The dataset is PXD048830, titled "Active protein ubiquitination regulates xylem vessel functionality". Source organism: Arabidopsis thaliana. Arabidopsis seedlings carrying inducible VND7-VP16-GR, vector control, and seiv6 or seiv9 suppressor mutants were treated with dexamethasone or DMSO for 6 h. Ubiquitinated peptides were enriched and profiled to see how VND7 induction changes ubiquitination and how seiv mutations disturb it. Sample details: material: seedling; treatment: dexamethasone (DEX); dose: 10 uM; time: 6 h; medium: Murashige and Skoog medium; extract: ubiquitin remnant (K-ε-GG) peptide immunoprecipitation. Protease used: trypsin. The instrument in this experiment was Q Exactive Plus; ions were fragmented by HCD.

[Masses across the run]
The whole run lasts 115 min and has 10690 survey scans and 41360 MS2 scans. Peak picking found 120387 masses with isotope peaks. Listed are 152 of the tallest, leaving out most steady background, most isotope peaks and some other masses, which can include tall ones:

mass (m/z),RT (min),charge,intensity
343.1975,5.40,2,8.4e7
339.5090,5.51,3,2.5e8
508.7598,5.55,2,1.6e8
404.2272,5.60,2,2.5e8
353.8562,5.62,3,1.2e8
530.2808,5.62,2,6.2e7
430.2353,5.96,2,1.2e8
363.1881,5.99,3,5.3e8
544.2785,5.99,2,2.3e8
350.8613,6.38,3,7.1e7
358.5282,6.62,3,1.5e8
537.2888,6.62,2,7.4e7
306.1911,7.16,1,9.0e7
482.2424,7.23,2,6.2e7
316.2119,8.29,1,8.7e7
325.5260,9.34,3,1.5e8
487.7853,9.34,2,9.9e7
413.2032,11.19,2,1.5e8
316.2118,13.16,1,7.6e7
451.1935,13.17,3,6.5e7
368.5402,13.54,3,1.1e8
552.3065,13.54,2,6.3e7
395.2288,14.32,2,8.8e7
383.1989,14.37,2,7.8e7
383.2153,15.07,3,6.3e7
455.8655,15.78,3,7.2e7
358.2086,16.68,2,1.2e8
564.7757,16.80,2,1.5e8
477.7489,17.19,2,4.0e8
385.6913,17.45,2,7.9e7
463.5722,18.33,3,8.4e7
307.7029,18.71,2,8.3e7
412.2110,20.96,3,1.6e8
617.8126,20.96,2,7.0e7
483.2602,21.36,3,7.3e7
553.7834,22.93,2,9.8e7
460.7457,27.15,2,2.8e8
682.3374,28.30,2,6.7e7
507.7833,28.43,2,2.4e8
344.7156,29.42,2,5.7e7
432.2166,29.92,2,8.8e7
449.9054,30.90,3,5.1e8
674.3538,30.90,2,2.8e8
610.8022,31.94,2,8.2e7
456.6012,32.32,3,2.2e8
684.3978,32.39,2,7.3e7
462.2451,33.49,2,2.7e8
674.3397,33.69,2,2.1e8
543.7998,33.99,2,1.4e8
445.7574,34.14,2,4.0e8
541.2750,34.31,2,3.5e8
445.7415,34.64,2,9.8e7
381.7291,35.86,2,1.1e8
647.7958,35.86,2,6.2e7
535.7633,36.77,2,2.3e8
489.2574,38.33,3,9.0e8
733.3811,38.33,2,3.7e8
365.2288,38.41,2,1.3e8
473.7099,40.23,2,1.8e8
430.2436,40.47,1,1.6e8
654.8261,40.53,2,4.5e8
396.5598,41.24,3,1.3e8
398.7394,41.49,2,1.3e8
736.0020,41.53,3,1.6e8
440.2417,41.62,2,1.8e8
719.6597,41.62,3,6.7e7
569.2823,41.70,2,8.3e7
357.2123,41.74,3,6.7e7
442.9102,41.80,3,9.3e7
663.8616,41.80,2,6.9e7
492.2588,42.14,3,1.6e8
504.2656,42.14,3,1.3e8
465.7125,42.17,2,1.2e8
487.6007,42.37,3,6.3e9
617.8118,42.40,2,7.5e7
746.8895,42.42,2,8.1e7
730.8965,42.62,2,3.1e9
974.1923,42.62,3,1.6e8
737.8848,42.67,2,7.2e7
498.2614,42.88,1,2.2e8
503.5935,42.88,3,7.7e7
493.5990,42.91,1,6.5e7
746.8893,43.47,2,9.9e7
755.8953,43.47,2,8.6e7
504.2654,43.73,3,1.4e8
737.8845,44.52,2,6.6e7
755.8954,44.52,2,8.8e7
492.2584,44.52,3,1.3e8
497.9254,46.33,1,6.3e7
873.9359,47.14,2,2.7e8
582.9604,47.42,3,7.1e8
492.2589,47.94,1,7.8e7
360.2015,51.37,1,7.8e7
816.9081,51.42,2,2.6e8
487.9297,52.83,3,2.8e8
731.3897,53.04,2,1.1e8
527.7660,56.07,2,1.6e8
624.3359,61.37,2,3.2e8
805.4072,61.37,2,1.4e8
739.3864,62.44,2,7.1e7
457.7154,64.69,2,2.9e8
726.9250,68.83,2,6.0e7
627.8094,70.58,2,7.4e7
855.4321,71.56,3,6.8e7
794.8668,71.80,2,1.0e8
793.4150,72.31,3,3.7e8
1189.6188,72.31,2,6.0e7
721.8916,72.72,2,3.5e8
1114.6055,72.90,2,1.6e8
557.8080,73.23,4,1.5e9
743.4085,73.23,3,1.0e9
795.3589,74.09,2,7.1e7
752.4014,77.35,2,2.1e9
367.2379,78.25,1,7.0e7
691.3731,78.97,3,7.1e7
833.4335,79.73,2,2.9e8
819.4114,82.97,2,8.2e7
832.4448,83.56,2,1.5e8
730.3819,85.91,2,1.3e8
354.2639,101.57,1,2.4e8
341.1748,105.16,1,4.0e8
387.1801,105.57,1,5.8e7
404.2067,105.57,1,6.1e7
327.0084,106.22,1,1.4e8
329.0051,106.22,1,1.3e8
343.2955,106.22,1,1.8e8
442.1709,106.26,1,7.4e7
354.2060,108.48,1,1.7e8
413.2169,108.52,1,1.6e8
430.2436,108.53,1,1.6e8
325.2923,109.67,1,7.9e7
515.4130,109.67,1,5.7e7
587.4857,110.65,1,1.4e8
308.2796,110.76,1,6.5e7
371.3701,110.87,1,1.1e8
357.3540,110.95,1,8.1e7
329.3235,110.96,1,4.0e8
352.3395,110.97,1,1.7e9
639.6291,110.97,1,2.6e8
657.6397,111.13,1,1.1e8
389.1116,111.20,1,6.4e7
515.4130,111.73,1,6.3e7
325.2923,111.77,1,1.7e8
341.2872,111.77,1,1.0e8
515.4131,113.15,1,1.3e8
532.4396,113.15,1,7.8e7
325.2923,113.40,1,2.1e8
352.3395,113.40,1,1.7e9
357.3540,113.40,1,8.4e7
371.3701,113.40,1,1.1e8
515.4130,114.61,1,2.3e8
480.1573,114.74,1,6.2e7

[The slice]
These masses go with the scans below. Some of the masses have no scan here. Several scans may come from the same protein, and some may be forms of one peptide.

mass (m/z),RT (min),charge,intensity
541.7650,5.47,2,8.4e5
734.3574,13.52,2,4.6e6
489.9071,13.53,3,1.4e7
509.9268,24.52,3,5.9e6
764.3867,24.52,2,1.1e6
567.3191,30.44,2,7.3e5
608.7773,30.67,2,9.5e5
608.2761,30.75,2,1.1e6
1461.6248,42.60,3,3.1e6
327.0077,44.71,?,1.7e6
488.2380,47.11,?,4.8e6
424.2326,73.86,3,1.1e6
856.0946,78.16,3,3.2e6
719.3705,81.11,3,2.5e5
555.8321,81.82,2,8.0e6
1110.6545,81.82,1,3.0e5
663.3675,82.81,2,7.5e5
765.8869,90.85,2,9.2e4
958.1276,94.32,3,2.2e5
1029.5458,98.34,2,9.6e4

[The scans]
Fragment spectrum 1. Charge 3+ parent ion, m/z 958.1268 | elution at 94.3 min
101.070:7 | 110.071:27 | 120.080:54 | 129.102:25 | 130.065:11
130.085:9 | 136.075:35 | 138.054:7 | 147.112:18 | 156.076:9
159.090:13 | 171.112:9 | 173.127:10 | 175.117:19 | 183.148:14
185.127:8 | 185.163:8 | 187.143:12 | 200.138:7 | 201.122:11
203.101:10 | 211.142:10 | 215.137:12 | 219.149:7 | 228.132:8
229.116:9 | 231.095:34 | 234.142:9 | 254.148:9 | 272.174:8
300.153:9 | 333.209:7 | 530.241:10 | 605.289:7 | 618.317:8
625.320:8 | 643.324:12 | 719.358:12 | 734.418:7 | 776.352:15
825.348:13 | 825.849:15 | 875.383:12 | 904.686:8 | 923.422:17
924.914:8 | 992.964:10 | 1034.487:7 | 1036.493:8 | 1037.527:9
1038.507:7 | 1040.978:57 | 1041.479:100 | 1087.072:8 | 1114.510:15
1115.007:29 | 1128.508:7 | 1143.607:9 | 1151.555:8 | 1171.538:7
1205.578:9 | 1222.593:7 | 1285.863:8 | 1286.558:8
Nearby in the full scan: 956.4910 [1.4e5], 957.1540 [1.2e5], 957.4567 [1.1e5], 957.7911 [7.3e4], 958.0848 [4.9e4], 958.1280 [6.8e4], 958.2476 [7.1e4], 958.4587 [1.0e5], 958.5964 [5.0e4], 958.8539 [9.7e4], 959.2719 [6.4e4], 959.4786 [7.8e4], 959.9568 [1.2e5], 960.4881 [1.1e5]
Marked peaks: 1041.479 [y18^2+ M+1], 1040.978 [y18^2+], 120.080 [imm(F)], 136.075 [imm(Y)], 231.095 [b2], 1115.007 [y19^2+ M+1], 110.071 [imm(H)], 129.102 [y1-H2O], 147.112 [y1], 1114.510 [y19^2+], 159.090 [imm(W)], 643.324 [b6], 530.241 [b5], 203.101 [a2], 234.142 [y2], 300.153 [internal VEA], 130.085 [y1-NH3], 625.320 [b6-H2O], 333.209 [y3], 101.070 [imm(Q)]
Best hit: TEVEALFPPGSWYHMFDMTQAVVSK selected as M+2
Match probability: 90%
Other contenders: none
Source protein: Alpha-xylosidase 1 (XYL1, Q9S7Y7)

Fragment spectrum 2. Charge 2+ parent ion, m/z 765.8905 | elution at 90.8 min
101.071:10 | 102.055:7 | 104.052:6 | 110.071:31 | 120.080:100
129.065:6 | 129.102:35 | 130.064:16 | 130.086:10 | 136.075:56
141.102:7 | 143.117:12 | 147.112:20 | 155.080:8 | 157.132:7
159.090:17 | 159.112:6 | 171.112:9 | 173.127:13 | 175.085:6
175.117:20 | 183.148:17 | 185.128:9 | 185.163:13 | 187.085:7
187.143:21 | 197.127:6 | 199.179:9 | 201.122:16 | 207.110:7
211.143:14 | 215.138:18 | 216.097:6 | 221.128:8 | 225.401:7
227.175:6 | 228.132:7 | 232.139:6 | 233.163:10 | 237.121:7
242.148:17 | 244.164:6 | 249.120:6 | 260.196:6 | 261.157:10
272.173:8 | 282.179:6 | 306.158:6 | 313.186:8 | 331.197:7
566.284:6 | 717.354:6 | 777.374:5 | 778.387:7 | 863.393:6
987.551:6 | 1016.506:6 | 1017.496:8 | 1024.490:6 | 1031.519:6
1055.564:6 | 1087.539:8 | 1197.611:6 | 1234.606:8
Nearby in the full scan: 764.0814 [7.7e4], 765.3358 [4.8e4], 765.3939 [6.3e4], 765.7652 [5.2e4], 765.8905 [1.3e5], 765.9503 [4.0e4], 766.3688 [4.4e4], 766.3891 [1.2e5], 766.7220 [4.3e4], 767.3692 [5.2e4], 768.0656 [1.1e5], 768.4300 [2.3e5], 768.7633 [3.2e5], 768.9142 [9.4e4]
Marked peaks: -
Best hit: not identified

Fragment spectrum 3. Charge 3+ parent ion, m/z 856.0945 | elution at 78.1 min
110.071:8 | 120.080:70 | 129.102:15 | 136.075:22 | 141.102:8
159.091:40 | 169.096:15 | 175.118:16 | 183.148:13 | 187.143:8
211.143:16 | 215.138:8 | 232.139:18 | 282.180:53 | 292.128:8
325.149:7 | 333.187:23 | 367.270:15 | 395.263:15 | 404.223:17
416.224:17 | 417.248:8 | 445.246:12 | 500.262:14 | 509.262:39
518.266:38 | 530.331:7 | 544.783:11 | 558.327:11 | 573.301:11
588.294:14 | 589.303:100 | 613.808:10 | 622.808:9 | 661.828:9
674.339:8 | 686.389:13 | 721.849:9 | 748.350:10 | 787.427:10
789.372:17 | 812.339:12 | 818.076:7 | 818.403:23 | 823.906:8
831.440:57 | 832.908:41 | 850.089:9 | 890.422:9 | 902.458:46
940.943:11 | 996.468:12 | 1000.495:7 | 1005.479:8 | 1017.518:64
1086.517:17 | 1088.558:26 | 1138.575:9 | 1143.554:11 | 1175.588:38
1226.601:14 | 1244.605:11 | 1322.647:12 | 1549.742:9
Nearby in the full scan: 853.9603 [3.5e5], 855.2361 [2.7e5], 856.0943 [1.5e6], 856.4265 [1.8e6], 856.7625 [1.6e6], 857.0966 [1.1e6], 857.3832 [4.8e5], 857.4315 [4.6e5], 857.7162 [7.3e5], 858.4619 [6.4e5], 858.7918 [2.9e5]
Marked peaks: 589.303 [y6], 120.080 [imm(F)], 1017.518 [y8], 831.440 [y7], 282.180 [b3], 902.458 [b8], 832.908 [y15^2+], 159.091 [imm(W)], 509.262 [y8^2+], 1175.588 [y10], 518.266 [y5], 1088.558 [y9], 333.187 [y3], 136.075 [imm(Y)], 232.139 [y2], 404.223 [y4], 416.224 [y7^2+], 211.143 [b2], 175.118 [y1], 395.263 [b4], 367.270 [a4], 169.096 [internal PA], 500.262 [internal AWK[GG]], 588.294 [y10^2+], 1226.601 [b12-H2O], 686.389 [b6], 183.148 [a2], 445.246 [internal PALY], 1322.647 [y11], 996.468 [y18-NH3^2+], 1244.605 [b12], 558.327 [b5], 1143.554 [b11], 544.783 [y9^2+], 940.943 [y17^2+], 573.301 [internal PALYQ], 787.427 [b7], 661.828 [y11^2+], 890.422 [y16^2+], 1549.742 [b15], 850.089 [parent-H2O^3+], 292.128 [internal YQ], 141.102 [internal PA-CO], 823.906 [y15-H2O^2+], 530.331 [a5], 1000.495 [y8-NH3]
Best hit: IPALYQTDPSGTFSAWK[GG]ANATGR
Match probability: 99%
Other contenders: none
Source protein: Proteasome subunit alpha type-7-A (PAD1, P30186)

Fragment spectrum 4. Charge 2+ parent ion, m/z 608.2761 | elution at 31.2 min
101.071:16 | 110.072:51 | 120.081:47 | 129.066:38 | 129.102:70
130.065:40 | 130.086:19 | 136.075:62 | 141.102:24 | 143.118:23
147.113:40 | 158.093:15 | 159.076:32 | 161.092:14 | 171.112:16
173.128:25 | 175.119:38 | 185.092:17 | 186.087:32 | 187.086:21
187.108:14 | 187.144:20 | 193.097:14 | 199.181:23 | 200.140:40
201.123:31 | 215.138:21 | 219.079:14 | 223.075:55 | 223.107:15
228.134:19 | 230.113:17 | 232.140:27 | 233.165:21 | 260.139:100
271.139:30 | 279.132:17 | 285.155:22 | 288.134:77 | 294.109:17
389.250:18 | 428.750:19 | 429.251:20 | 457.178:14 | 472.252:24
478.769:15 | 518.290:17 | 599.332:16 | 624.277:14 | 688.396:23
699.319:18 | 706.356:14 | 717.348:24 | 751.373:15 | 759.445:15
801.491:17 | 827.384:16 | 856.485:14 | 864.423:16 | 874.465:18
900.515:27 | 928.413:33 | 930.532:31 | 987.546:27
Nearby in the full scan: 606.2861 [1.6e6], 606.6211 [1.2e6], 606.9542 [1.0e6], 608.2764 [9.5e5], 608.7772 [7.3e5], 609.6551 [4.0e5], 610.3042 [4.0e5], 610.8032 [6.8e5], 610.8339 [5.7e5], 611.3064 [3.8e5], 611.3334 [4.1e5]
Marked peaks: 260.139 [a2], 288.134 [b2], 136.075 [imm(Y)], 223.075 [y2], 928.413 [y7], 159.076 [y2-CH4SO], 472.252 [internal TQK[GG]], 699.319 [y5], 294.109 [y3], 230.113 [y3-CH4SO], 827.384 [y6], 101.071 [imm(Q)], 864.423 [y7-CH4SO], 457.178 [y4], 624.277 [internal K[GG]YAM[Oxidation]]
Best hit: TWTQK[GG]YAM[Oxidation]G
Match probability: 99%
Other contenders: none
Source protein: SUMO-conjugating enzyme UBC9 (UBC9, P35132)

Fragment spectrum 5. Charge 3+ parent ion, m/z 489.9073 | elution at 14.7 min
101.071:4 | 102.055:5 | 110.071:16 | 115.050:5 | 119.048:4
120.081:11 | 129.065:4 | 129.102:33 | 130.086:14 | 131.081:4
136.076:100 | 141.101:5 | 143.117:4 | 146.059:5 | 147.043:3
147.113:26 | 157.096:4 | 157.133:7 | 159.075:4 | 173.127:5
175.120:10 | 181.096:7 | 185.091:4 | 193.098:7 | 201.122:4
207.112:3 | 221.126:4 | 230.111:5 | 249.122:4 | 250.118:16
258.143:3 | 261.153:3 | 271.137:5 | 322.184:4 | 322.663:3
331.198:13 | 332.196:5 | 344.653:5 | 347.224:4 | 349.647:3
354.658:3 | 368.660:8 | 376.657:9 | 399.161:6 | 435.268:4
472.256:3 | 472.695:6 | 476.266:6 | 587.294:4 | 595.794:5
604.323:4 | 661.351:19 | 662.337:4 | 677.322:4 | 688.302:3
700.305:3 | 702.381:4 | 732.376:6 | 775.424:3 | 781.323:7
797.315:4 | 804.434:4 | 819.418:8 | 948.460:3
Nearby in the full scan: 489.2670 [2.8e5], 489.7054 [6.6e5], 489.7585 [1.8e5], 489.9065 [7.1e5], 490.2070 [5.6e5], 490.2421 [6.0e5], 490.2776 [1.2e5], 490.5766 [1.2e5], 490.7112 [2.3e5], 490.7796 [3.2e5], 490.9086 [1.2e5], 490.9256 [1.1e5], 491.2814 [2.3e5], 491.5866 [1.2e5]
Marked peaks: 136.076 [imm(Y)], 129.102 [y1-H2O], 147.113 [y1], 661.351 [y6], 250.118 [a2], 130.086 [y1-NH3], 819.418 [y8], 368.660 [b5^2+], 476.266 [y4], 732.376 [y7], 595.794 [y10^2+], 102.055 [imm(E)], 173.127 [internal TV-CO], 101.071 [imm(Q)], 347.224 [y3], 604.323 [y5], 201.122 [internal TV], 587.294 [y5-NH3], 129.065 [internal AG], 131.081 [internal SA-CO], 677.322 [y11^2+], 159.075 [internal SA], 948.460 [y9], 322.663 [y6-NH3^2+]
Best hit: NYK[GG]ESAGQETVK
Match probability: 99%
Other contenders: none
Source protein: Proteasome subunit alpha type-7-A (PAD1, P30186)

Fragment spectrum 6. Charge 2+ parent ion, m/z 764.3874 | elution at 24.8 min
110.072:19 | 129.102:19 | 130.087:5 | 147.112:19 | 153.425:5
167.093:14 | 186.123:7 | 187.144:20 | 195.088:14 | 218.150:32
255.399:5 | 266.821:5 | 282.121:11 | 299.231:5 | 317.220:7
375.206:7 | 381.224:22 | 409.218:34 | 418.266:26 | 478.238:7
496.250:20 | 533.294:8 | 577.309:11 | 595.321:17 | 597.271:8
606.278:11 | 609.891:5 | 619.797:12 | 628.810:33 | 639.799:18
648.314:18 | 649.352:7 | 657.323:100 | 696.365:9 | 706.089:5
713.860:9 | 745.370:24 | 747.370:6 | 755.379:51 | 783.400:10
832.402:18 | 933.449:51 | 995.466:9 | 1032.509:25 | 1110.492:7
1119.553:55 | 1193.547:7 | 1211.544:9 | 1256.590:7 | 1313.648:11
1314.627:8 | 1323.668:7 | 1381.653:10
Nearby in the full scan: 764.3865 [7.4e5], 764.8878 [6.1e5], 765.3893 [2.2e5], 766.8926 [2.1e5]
Marked peaks: 657.323 [y13^2+], 1119.553 [y11], 755.379 [parent-H2O^2+], 933.449 [y9], 409.218 [b4], 628.810 [y12^2+], 218.150 [y2], 418.266 [y4], 1032.509 [y10], 745.370 [y7], 381.224 [a4], 496.250 [b5], 187.144 [a2], 147.112 [y1], 129.102 [y1-H2O], 110.072 [imm(H)], 832.402 [y8], 648.314 [y6], 595.321 [b6], 195.088 [internal GH], 167.093 [internal GH-CO], 619.797 [y12-H2O^2+], 282.121 [internal GHS], 606.278 [b12^2+], 577.309 [b6-H2O], 1313.648 [y13], 1381.653 [b14], 783.400 [b8], 713.860 [y14^2+], 995.466 [b10], 696.365 [b7], 1211.544 [b12], 597.271 [b12-H2O^2+], 533.294 [y5], 1110.492 [b11], 1193.547 [b12-H2O], 317.220 [y3], 478.238 [b5-H2O], 1256.590 [y12], 130.087 [y1-NH3]
Best hit: TIGHSVTSPDDTVAK
Match probability: 99%
Other contenders: none
Source protein: Phosphomannomutase (PMM, O80840)

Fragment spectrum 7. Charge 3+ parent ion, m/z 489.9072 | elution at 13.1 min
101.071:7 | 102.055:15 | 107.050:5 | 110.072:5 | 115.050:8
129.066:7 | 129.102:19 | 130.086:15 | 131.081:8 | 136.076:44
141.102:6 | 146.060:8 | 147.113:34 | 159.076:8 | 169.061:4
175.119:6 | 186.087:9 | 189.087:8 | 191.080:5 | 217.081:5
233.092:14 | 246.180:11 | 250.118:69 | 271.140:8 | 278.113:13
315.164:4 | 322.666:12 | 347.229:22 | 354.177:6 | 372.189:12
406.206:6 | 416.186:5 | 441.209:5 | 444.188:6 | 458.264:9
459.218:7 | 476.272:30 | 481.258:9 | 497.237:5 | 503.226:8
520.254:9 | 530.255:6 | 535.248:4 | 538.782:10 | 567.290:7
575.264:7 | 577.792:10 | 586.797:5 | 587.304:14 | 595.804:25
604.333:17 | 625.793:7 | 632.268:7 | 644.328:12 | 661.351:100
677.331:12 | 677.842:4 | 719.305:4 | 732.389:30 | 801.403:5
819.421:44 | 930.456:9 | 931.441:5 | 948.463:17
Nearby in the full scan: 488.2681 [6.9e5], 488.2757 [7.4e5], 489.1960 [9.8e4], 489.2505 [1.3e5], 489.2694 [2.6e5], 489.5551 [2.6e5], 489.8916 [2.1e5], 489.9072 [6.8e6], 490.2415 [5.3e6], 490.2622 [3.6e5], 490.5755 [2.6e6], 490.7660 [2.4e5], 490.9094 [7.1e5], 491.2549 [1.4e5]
Same precursor as scan 5, but 2 min earlier. The peaks in common include scan 5's y4, y5, y6, y7, y8, y9, y10^2+ and y11^2+.
Marked peaks: 661.351 [y6], 250.118 [a2], 136.076 [imm(Y)], 819.421 [y8], 147.113 [y1], 476.272 [y4], 732.389 [y7], 595.804 [y10^2+], 347.229 [y3], 129.102 [y1-H2O], 604.333 [y5], 948.463 [y9], 102.055 [imm(E)], 130.086 [y1-NH3], 587.304 [y5-NH3], 278.113 [b2], 644.328 [y6-NH3], 322.666 [y6-NH3^2+], 372.189 [internal K[GG]E], 677.331 [y11^2+], 246.180 [y2], 930.456 [y9-H2O], 186.087 [internal GQ], 520.254 [b3], 458.264 [y4-H2O], 159.076 [internal SA], 503.226 [b3-NH3], 189.087 [internal ES-CO], 131.081 [internal SA-CO], 459.218 [internal K[GG]ES], 129.066 [internal AG], 632.268 [b4-NH3], 101.071 [imm(Q)], 530.255 [internal K[GG]ESA], 354.177 [internal K[GG]E-H2O], 406.206 [internal YK[GG]], 217.081 [internal ES], 441.209 [internal K[GG]ES-H2O], 586.797 [y10-H2O^2+], 801.403 [y8-H2O], 931.441 [y9-NH3], 535.248 [internal YK[GG]E], 719.305 [b5-NH3]
Best hit: NYK[GG]ESAGQETVK
Match probability: 99%
Other contenders: none
Source protein: Proteasome subunit alpha type-7-A (PAD1, P30186)

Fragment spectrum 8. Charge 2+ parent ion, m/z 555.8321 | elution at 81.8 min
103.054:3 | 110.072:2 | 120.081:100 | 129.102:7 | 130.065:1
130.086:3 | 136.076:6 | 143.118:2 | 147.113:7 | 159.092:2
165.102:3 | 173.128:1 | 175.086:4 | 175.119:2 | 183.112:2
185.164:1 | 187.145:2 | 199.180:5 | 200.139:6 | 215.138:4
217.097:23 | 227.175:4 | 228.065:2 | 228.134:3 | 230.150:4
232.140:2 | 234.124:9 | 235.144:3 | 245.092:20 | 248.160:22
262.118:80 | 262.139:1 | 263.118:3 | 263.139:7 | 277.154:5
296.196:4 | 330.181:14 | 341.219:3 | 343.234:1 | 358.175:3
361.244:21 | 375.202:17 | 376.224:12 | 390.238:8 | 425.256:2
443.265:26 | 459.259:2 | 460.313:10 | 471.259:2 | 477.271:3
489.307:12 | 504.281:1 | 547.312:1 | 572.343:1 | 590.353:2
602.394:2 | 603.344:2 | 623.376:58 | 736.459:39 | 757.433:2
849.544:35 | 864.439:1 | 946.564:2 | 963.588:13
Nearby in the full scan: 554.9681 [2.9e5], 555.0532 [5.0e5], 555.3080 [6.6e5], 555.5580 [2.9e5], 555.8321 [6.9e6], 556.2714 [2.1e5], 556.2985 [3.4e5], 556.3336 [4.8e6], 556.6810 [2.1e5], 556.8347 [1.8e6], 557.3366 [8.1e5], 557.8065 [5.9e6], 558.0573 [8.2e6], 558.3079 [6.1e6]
Marked peaks: 120.081 [imm(F)], 262.118 [b2], 623.376 [y5], 736.459 [y6], 849.544 [y7], 248.160 [y2], 361.244 [y3], 245.092 [b2-NH3], 375.202 [b3], 963.588 [y8], 489.307 [internal LIYV], 376.224 [internal IYV], 460.313 [y4], 234.124 [a2], 390.238 [internal LIY], 147.113 [y1], 263.139 [internal YV], 129.102 [y1-H2O], 136.076 [imm(Y)], 200.139 [internal NL-CO], 277.154 [internal IY], 199.180 [internal LI-CO], 227.175 [internal LI], 215.138 [internal IT], 230.150 [y2-H2O], 341.219 [internal NLI], 235.144 [internal YV-CO], 477.271 [internal YVIT], 228.134 [internal NL], 130.086 [y1-NH3], 358.175 [b3-NH3], 187.145 [internal IT-CO], 946.564 [y8-NH3], 471.259 [b4-NH3], 343.234 [y3-H2O], 504.281 [internal NLIY], 547.312 [parent-NH3^2+]
Best hit: FNLIYVITK
Match probability: 99%
Other contenders: none
Source protein: Clathrin heavy chain 1 (CHC1, Q0WNJ6) (or a close relative)

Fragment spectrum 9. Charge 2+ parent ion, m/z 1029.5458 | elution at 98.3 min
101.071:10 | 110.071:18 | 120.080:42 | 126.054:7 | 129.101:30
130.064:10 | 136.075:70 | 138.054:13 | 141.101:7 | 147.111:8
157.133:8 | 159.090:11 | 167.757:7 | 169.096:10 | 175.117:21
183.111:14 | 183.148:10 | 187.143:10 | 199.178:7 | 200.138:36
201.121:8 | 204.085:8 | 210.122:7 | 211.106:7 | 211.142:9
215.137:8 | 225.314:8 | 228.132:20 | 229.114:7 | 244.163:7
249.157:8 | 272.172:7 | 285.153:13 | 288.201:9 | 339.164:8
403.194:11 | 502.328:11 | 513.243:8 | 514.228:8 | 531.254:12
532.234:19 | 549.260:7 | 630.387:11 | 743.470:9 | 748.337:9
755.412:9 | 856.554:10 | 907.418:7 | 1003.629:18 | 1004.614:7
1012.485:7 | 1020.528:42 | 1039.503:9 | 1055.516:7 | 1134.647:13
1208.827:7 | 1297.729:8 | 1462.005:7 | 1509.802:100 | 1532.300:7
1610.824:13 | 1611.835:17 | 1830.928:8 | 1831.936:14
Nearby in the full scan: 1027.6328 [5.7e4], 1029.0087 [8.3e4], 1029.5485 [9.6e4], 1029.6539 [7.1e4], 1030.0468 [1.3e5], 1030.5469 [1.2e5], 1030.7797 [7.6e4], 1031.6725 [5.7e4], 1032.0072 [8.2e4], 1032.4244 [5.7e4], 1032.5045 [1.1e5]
Marked peaks: 1509.802 [y12], 136.075 [imm(Y)], 1020.528 [parent-H2O^2+], 120.080 [imm(F)], 200.138 [a2], 175.117 [y1], 228.132 [b2], 532.234 [b5-NH3], 1003.629 [y8], 1831.936 [y15 M+1], 285.153 [b3], 531.254 [b5-H2O], 502.328 [y4], 630.387 [y5], 187.143 [internal TI-CO], 101.071 [a1], 856.554 [y7], 288.201 [y2], 743.470 [y6], 1297.729 [y10], 215.137 [internal TI], 1830.928 [y15], 211.106 [b2-NH3], 210.122 [b2-H2O], 549.260 [b5]
Best hit: QVGYTPDYMFLLQTILR
Match probability: 90%
Other contenders: none
Source protein: Clathrin heavy chain 1 (CHC1, Q0WNJ6)

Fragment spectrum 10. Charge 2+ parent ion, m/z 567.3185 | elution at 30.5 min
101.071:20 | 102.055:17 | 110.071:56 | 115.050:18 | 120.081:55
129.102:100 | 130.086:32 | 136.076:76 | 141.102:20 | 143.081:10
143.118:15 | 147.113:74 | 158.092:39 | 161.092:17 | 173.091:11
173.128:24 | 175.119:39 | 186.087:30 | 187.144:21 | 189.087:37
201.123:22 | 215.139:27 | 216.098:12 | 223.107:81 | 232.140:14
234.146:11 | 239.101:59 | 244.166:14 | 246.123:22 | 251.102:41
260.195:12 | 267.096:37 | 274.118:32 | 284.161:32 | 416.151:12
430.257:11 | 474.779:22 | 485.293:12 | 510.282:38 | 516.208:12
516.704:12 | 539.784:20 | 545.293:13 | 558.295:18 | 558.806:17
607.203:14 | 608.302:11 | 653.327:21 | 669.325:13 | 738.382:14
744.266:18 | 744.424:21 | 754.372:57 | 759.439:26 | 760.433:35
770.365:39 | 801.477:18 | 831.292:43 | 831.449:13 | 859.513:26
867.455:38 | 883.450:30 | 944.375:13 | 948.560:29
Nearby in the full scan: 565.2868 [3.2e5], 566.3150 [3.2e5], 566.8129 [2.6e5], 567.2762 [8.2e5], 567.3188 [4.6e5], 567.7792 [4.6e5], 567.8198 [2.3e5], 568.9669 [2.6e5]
Marked peaks: 129.102 [y1-H2O], 147.113 [y1], 120.081 [imm(F)], 158.092 [a2], 130.086 [y1-NH3], 186.087 [b2], 948.560 [y7], 474.779 [y7^2+], 801.477 [y6], 102.055 [imm(E)], 558.806 [parent-NH3^2+], 260.195 [y2]
Best hit: NAFEK[GG]AVIK
Match probability: 98%
Other contenders: none
Source protein: Asparagine synthetase [glutamine-hydrolyzing] 2 (ASN2, Q9LV77)

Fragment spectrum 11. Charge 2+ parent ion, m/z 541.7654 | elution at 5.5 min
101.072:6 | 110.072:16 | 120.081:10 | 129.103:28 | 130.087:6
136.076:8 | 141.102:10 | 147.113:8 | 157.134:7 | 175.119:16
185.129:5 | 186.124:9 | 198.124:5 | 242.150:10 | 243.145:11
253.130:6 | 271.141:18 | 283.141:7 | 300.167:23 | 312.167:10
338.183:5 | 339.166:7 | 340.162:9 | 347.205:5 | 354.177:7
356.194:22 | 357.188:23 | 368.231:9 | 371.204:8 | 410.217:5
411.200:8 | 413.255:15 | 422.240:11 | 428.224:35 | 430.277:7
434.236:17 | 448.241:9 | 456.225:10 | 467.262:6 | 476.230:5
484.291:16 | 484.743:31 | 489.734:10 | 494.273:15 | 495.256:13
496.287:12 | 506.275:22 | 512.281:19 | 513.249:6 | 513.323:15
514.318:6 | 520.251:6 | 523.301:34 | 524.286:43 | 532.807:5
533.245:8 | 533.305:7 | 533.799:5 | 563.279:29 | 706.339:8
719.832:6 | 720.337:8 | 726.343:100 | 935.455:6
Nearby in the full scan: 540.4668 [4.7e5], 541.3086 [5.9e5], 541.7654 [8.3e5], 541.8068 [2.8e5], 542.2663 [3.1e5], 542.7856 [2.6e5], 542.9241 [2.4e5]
Marked peaks: 726.343 [y6], 484.743 [y7^2+], 563.279 [y5], 357.188 [b2], 434.236 [y4], 175.119 [y1], 340.162 [b2-NH3], 136.076 [imm(Y)], 520.251 [b3], 476.230 [y7-NH3^2+], 347.205 [y3]
Best hit: NK[GG]YESTAR
Match probability: 99%
Other contenders: none
Source protein: SUMO-conjugating enzyme UBC9 (UBC9, P35132) (or a close relative)

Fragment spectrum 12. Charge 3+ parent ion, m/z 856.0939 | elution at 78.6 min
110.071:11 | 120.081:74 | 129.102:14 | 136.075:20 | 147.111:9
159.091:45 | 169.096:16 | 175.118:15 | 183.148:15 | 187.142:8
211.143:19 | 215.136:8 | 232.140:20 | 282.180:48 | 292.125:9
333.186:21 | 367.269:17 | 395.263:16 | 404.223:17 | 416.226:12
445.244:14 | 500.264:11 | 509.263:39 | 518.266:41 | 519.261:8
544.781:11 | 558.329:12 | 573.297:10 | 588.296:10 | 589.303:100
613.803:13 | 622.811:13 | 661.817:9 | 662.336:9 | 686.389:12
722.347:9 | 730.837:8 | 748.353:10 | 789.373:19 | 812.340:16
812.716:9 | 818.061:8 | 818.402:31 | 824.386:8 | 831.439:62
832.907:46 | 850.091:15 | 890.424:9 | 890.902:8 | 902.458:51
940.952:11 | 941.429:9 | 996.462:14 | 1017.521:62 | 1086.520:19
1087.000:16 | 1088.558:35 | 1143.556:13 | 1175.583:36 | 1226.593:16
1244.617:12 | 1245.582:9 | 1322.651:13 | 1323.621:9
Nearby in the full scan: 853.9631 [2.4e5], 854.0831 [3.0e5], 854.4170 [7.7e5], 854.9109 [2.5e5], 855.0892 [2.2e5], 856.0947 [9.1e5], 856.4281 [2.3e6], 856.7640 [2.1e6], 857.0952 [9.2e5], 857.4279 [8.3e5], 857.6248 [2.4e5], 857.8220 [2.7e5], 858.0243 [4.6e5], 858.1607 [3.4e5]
The same precursor as scan 3. Recurring here: that scan's y9, y9^2+, y10, y10^2+, y11, y15^2+, y16^2+ and y17^2+.
Marked peaks: 589.303 [y6], 120.081 [imm(F)], 831.439 [y7], 1017.521 [y8], 902.458 [b8], 282.180 [b3], 832.907 [y15^2+], 159.091 [imm(W)], 518.266 [y5], 509.263 [y8^2+], 1175.583 [y10], 1088.558 [y9], 818.402 [y22^3+], 333.186 [y3], 136.075 [imm(Y)], 232.140 [y2], 211.143 [b2], 367.269 [a4], 404.223 [y4], 395.263 [b4], 1226.593 [b12-H2O], 169.096 [internal PA], 175.118 [y1], 183.148 [a2], 850.091 [parent-H2O^3+], 445.244 [internal PALY], 996.462 [y18-NH3^2+], 1322.651 [y11], 1143.556 [b11], 416.226 [y7^2+], 558.329 [b5], 686.389 [b6], 1244.617 [b12], 940.952 [y17^2+], 544.781 [y9^2+], 573.297 [internal PALYQ], 588.296 [y10^2+], 890.424 [y16^2+], 824.386 [y15-NH3^2+]
Best hit: IPALYQTDPSGTFSAWK[GG]ANATGR
Match probability: 99%
Other contenders: none
Source protein: Proteasome subunit alpha type-7-A (PAD1, P30186)

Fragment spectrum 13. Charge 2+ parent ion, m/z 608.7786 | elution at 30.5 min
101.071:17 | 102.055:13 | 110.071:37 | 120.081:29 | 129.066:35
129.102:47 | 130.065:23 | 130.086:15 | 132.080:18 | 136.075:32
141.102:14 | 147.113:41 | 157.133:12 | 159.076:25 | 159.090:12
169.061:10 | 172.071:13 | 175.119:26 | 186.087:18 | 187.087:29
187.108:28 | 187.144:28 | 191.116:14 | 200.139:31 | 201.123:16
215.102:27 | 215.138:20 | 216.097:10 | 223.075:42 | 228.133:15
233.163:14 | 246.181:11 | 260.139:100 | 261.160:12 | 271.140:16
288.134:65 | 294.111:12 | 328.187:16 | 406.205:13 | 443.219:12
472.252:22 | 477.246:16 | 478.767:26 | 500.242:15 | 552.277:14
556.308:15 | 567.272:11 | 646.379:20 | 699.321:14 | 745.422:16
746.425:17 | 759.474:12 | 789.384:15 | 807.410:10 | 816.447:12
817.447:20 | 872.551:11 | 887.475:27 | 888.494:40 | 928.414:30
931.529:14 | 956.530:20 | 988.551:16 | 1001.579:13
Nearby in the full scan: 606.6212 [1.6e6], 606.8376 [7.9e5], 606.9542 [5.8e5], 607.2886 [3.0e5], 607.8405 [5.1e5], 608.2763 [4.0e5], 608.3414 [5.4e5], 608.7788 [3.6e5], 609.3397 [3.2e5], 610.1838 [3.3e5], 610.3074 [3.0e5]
Marked peaks: 260.139 [a2], 288.134 [b2], 223.075 [y2], 136.075 [imm(Y)], 928.414 [y7], 159.076 [y2-CH4SO], 472.252 [internal TQK[GG]], 101.071 [imm(Q)], 477.246 [internal K[GG]YA], 699.321 [y5], 159.090 [imm(W)], 294.111 [y3]
Best hit: TWTQK[GG]YAM[Oxidation]G selected as M+1
Match probability: 40%
Other contenders: none
Source protein: SUMO-conjugating enzyme UBC9 (UBC9, P35132), if the peptide is right

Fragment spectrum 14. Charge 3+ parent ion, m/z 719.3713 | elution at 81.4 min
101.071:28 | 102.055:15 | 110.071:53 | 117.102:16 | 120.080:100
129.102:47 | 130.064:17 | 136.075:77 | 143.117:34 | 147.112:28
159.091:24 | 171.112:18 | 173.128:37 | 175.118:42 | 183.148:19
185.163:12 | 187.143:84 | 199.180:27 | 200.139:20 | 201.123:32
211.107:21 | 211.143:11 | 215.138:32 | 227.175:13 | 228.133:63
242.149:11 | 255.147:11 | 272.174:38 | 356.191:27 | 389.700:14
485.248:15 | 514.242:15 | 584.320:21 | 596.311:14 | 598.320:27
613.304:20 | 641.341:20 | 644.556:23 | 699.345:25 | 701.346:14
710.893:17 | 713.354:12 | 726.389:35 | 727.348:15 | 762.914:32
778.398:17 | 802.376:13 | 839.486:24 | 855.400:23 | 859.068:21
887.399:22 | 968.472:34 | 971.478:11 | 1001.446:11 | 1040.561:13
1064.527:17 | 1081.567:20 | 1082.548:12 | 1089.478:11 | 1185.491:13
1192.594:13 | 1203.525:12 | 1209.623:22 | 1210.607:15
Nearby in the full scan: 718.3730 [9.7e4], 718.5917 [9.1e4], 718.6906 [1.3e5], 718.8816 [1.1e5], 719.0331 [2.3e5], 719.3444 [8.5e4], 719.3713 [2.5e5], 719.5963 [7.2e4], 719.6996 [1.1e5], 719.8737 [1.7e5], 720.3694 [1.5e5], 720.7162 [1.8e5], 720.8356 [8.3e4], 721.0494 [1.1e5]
Marked peaks: 120.080 [imm(F)], 136.075 [imm(Y)], 110.071 [imm(H)], 175.118 [y1], 726.389 [b7], 699.345 [y5], 839.486 [b8], 887.399 [y7], 584.320 [y4], 613.304 [b6], 485.248 [y3], 514.242 [b5], 1185.491 [y10-NH3], 1001.446 [y8]
Best hit: AYAHAVLLLNSNGMDVFYR selected as M+2
Match probability: 90%
Other contenders: none
Source protein: Alpha-xylosidase 1 (XYL1, Q9S7Y7)

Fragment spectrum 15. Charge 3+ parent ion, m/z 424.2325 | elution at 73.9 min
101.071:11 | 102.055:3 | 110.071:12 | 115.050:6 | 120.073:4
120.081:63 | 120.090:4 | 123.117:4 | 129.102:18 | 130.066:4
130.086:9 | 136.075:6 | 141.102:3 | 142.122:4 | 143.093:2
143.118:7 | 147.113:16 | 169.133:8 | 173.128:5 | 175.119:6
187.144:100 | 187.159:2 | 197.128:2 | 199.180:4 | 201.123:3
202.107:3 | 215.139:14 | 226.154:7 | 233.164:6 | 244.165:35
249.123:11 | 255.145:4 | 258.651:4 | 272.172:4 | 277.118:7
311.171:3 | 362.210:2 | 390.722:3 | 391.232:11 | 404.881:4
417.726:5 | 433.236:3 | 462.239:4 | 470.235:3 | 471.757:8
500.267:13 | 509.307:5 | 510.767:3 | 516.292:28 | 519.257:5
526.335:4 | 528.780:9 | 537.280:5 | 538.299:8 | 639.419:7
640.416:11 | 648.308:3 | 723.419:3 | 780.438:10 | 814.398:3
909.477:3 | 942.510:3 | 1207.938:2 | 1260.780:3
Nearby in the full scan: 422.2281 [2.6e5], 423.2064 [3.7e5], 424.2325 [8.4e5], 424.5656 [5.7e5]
Marked peaks: 187.144 [a2], 120.081 [imm(F)], 244.165 [y2], 129.102 [y1-H2O], 147.113 [y1], 215.139 [b2], 249.123 [internal FE-CO], 391.232 [y3], 780.438 [y5], 130.086 [y1-NH3], 528.780 [y7^2+], 538.299 [y4], 277.118 [internal FE], 226.154 [y2-H2O], 537.280 [internal K[GG]FF], 519.257 [internal FEK[GG]], 390.722 [y5^2+], 909.477 [y6], 102.055 [imm(E)], 362.210 [b3], 197.128 [b2-H2O]
Best hit: TIFEK[GG]FFPK
Match probability: 99%
Other contenders: none
Source protein: Asparagine synthetase [glutamine-hydrolyzing] 2 (ASN2, Q9LV77) (or a close relative)

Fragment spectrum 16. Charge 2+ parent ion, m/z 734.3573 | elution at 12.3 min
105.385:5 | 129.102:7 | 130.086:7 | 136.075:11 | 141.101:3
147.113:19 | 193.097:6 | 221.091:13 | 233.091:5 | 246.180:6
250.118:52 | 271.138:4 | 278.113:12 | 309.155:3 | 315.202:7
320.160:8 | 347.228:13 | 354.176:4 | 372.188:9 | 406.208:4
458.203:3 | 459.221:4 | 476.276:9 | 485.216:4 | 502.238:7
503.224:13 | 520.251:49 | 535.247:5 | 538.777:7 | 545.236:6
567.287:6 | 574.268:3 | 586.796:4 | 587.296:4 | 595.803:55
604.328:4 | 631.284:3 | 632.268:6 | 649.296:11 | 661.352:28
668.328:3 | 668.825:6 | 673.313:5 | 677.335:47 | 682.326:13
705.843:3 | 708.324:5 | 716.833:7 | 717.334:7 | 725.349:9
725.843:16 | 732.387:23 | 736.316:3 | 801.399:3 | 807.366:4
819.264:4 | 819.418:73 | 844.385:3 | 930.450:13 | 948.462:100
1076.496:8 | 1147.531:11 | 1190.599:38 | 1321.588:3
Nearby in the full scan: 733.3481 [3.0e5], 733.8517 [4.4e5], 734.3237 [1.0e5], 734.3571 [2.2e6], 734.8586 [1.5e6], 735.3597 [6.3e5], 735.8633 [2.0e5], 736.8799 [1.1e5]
The same neutral mass as scan 5, at another charge, but 2 min earlier. Shared peaks include that scan's y4, y5, y6, y7, y8, y9, y10^2+ and y11^2+.
Marked peaks: 948.462 [y9], 819.418 [y8], 595.803 [y10^2+], 250.118 [a2], 520.251 [b3], 677.335 [y11^2+], 1190.599 [y10], 661.352 [y6], 732.387 [y7], 147.113 [y1], 725.843 [parent-NH3^2+], 503.224 [b3-NH3], 347.228 [y3], 930.450 [y9-H2O], 278.113 [b2], 649.296 [b4], 136.075 [imm(Y)], 372.188 [internal K[GG]E], 476.276 [y4], 725.349 [parent-H2O^2+], 129.102 [y1-H2O], 130.086 [y1-NH3], 502.238 [b3-H2O], 246.180 [y2], 632.268 [b4-NH3], 668.825 [y11-NH3^2+], 535.247 [internal YK[GG]E], 354.176 [internal K[GG]E-H2O], 587.296 [y5-NH3], 406.208 [internal YK[GG]], 586.796 [y10-H2O^2+], 459.221 [internal K[GG]ES], 604.328 [y5], 807.366 [b6], 668.328 [y11-H2O^2+], 736.316 [b5], 631.284 [b4-H2O], 801.399 [y8-H2O], 1321.588 [b11]
Best hit: NYK[GG]ESAGQETVK
Match probability: 99%
Other contenders: none
Source protein: Proteasome subunit alpha type-7-A (PAD1, P30186)

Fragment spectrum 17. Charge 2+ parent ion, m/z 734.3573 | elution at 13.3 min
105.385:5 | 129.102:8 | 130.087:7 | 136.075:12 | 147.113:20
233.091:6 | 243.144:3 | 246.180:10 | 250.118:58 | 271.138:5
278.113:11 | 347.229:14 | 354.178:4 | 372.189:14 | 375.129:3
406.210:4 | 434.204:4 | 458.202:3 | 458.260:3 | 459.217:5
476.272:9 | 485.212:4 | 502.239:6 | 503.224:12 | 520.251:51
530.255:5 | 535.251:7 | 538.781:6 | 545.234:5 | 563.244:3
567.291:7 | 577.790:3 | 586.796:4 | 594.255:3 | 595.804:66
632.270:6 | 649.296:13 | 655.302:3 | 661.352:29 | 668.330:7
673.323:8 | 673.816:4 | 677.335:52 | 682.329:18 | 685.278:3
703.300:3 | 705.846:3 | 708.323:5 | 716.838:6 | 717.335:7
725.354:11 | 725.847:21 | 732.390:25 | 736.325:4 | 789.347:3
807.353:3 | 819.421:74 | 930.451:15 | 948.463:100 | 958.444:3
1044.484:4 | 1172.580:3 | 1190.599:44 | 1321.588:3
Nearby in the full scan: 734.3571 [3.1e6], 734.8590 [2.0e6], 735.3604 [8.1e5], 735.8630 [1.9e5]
Same precursor as scan 16. Shared peaks include that scan's y4, y6, y7, y8, y9, y10, y10^2+ and y11^2+.
Marked peaks: 948.463 [y9], 819.421 [y8], 595.804 [y10^2+], 250.118 [a2], 677.335 [y11^2+], 520.251 [b3], 1190.599 [y10], 661.352 [y6], 732.390 [y7], 725.847 [parent-NH3^2+], 147.113 [y1], 930.451 [y9-H2O], 347.229 [y3], 372.189 [internal K[GG]E], 649.296 [b4], 503.224 [b3-NH3], 136.075 [imm(Y)], 278.113 [b2], 725.354 [parent-H2O^2+], 246.180 [y2], 476.272 [y4], 129.102 [y1-H2O], 130.087 [y1-NH3], 535.251 [internal YK[GG]E], 668.330 [y11-H2O^2+], 502.239 [b3-H2O], 632.270 [b4-NH3], 459.217 [internal K[GG]ES], 530.255 [internal K[GG]ESA], 586.796 [y10-H2O^2+], 354.178 [internal K[GG]E-H2O], 406.210 [internal YK[GG]], 736.325 [b5], 1172.580 [y10-H2O], 458.260 [y4-H2O], 789.347 [b6-H2O]
Best hit: NYK[GG]ESAGQETVK
Match probability: 99%
Other contenders: none
Source protein: Proteasome subunit alpha type-7-A (PAD1, P30186)

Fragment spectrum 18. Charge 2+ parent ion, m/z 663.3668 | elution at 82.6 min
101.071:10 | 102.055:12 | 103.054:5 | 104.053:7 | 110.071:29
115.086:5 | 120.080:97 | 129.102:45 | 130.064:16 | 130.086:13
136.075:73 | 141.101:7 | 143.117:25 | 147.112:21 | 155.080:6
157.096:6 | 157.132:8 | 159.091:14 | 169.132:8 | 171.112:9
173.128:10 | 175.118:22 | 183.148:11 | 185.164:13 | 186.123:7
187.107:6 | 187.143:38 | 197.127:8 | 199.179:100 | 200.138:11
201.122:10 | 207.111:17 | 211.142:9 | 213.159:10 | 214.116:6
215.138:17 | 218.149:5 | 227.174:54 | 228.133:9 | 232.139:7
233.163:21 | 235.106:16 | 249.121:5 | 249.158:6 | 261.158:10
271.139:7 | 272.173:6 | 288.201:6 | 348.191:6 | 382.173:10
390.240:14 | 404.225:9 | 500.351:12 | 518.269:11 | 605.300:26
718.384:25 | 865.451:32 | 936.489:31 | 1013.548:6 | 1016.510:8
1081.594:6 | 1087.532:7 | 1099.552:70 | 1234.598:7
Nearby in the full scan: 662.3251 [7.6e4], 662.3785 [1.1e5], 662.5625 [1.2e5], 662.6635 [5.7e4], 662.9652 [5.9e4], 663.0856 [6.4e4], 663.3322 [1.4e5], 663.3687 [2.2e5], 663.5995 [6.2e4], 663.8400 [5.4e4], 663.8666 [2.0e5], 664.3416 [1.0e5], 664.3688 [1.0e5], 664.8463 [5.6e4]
Marked peaks: 199.179 [a2], 120.080 [imm(F)], 136.075 [imm(Y)], 1099.552 [y9], 227.174 [b2], 129.102 [y1-H2O], 865.451 [y7], 936.489 [y8], 605.300 [y5], 718.384 [y6], 233.163 [internal FI-CO], 147.112 [y1], 207.111 [internal YA-CO], 235.106 [internal YA], 390.240 [b3], 159.091 [imm(W)], 130.086 [y1-NH3], 200.138 [y2-H2O], 518.269 [y4], 261.158 [internal FI], 201.122 [y2-NH3], 382.173 [internal YAF], 404.225 [y3], 348.191 [internal IYA], 218.149 [y2]
Best hit: IIYAFISNWAK
Match probability: 99%
Other contenders: none
Source protein: Clathrin heavy chain 1 (CHC1, Q0WNJ6)

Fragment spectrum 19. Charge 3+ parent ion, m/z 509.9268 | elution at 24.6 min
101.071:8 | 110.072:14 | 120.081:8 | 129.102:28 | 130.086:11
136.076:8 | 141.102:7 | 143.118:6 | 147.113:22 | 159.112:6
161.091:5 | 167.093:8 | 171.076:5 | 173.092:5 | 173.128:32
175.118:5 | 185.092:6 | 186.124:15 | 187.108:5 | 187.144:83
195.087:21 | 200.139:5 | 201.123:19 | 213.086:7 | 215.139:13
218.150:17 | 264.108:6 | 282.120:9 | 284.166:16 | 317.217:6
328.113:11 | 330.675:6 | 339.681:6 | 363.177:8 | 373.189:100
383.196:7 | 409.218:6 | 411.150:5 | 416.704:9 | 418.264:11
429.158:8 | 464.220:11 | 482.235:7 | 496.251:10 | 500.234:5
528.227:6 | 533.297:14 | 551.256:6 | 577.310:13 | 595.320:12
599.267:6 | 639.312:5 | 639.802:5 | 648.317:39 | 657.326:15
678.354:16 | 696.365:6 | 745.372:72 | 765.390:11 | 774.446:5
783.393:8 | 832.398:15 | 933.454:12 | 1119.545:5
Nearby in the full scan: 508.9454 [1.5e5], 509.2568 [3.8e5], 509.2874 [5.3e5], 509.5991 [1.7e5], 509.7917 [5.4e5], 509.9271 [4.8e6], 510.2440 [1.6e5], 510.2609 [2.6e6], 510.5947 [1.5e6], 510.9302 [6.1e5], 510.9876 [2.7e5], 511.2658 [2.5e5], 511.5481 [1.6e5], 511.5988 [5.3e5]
The same neutral mass as scan 6, at another charge and at about the same time. Shared peaks include that scan's y4, y5, y6, y7, y8, y9, y11 and y13^2+.
Marked peaks: 373.189 [y7^2+], 187.144 [a2], 745.372 [y7], 648.317 [y6], 129.102 [y1-H2O], 147.113 [y1], 195.087 [internal GH], 201.123 [y2-NH3], 218.150 [y2], 678.354 [b7-H2O], 832.398 [y8], 657.326 [y13^2+], 110.072 [imm(H)], 533.297 [y5], 215.139 [b2], 577.310 [b6-H2O], 595.320 [b6], 933.454 [y9], 130.086 [y1-NH3], 328.113 [internal PDD], 765.390 [b8-H2O], 418.264 [y4], 496.251 [b5], 282.120 [internal GHS], 416.704 [y8^2+], 783.393 [b8], 167.093 [internal GH-CO], 429.158 [internal PDDT], 213.086 [internal PD], 383.196 [b8-H2O^2+], 317.217 [y3], 599.267 [internal PDDTVA], 264.108 [internal GHS-H2O], 528.227 [internal PDDTV], 339.681 [b7-H2O^2+], 696.365 [b7], 185.092 [internal SP], 159.112 [y3^2+], 409.218 [b4], 1119.545 [y11], 200.139 [y2-H2O], 187.108 [internal SV]
Best hit: TIGHSVTSPDDTVAK
Match probability: 99%
Other contenders: none
Source protein: Phosphomannomutase (PMM, O80840)

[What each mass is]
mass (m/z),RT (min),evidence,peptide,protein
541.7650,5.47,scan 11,NK[GG]YESTAR,UBC9 (or a close relative)
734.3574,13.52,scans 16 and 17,NYK[GG]ESAGQETVK,PAD1
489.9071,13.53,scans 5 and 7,NYK[GG]ESAGQETVK,PAD1
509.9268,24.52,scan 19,TIGHSVTSPDDTVAK,PMM
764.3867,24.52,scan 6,TIGHSVTSPDDTVAK,PMM
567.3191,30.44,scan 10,NAFEK[GG]AVIK,ASN2
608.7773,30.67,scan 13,TWTQK[GG]YAM[Oxidation]G selected as M+1 (only a guess),"UBC9, if the peptide is right"
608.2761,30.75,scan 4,TWTQK[GG]YAM[Oxidation]G,UBC9
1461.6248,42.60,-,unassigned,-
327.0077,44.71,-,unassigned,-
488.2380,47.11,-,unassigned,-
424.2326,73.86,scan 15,TIFEK[GG]FFPK,ASN2 (or a close relative)
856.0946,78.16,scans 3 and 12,IPALYQTDPSGTFSAWK[GG]ANATGR,PAD1
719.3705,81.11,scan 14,AYAHAVLLLNSNGMDVFYR selected as M+2,XYL1
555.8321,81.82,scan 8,FNLIYVITK,CHC1 (or a close relative)
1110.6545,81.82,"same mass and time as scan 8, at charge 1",FNLIYVITK,CHC1 (or a close relative)
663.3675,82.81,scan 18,IIYAFISNWAK,CHC1
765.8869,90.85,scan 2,unassigned,-
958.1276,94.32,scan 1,TEVEALFPPGSWYHMFDMTQAVVSK selected as M+2,XYL1
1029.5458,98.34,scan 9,QVGYTPDYMFLLQTILR,CHC1

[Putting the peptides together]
- Scans 1 and 14: 2 peptides of Alpha-xylosidase 1 (XYL1, Q9S7Y7). These scans cover residues 230-248 and 707-731 of its 915 residues.
- Scans 3, 5, 7, 12, 16 and 17: 2 peptides of Proteasome subunit alpha type-7-A (PAD1, P30186). These scans cover residues 143-165 and 177-188 of its 250 residues.
- Scans 4 and 11: 2 peptides of SUMO-conjugating enzyme UBC9 (UBC9, P35132). These scans cover residues 132-148 of its 148 residues. 1 of the peptides could also come from a close relative. Scan 13 may belong here too.
- Scans 8, 9 and 18: 3 peptides of Clathrin heavy chain 1 (CHC1, Q0WNJ6). These scans cover residues 283-291, 520-536 and 1230-1240 of its 1705 residues. 1 of the peptides could also come from a close relative.
- Scans 10 and 15: 2 peptides of Asparagine synthetase [glutamine-hydrolyzing] 2 (ASN2, Q9LV77). These scans cover residues 212-220 and 500-508 of its 578 residues. 1 of the peptides could also come from a close relative.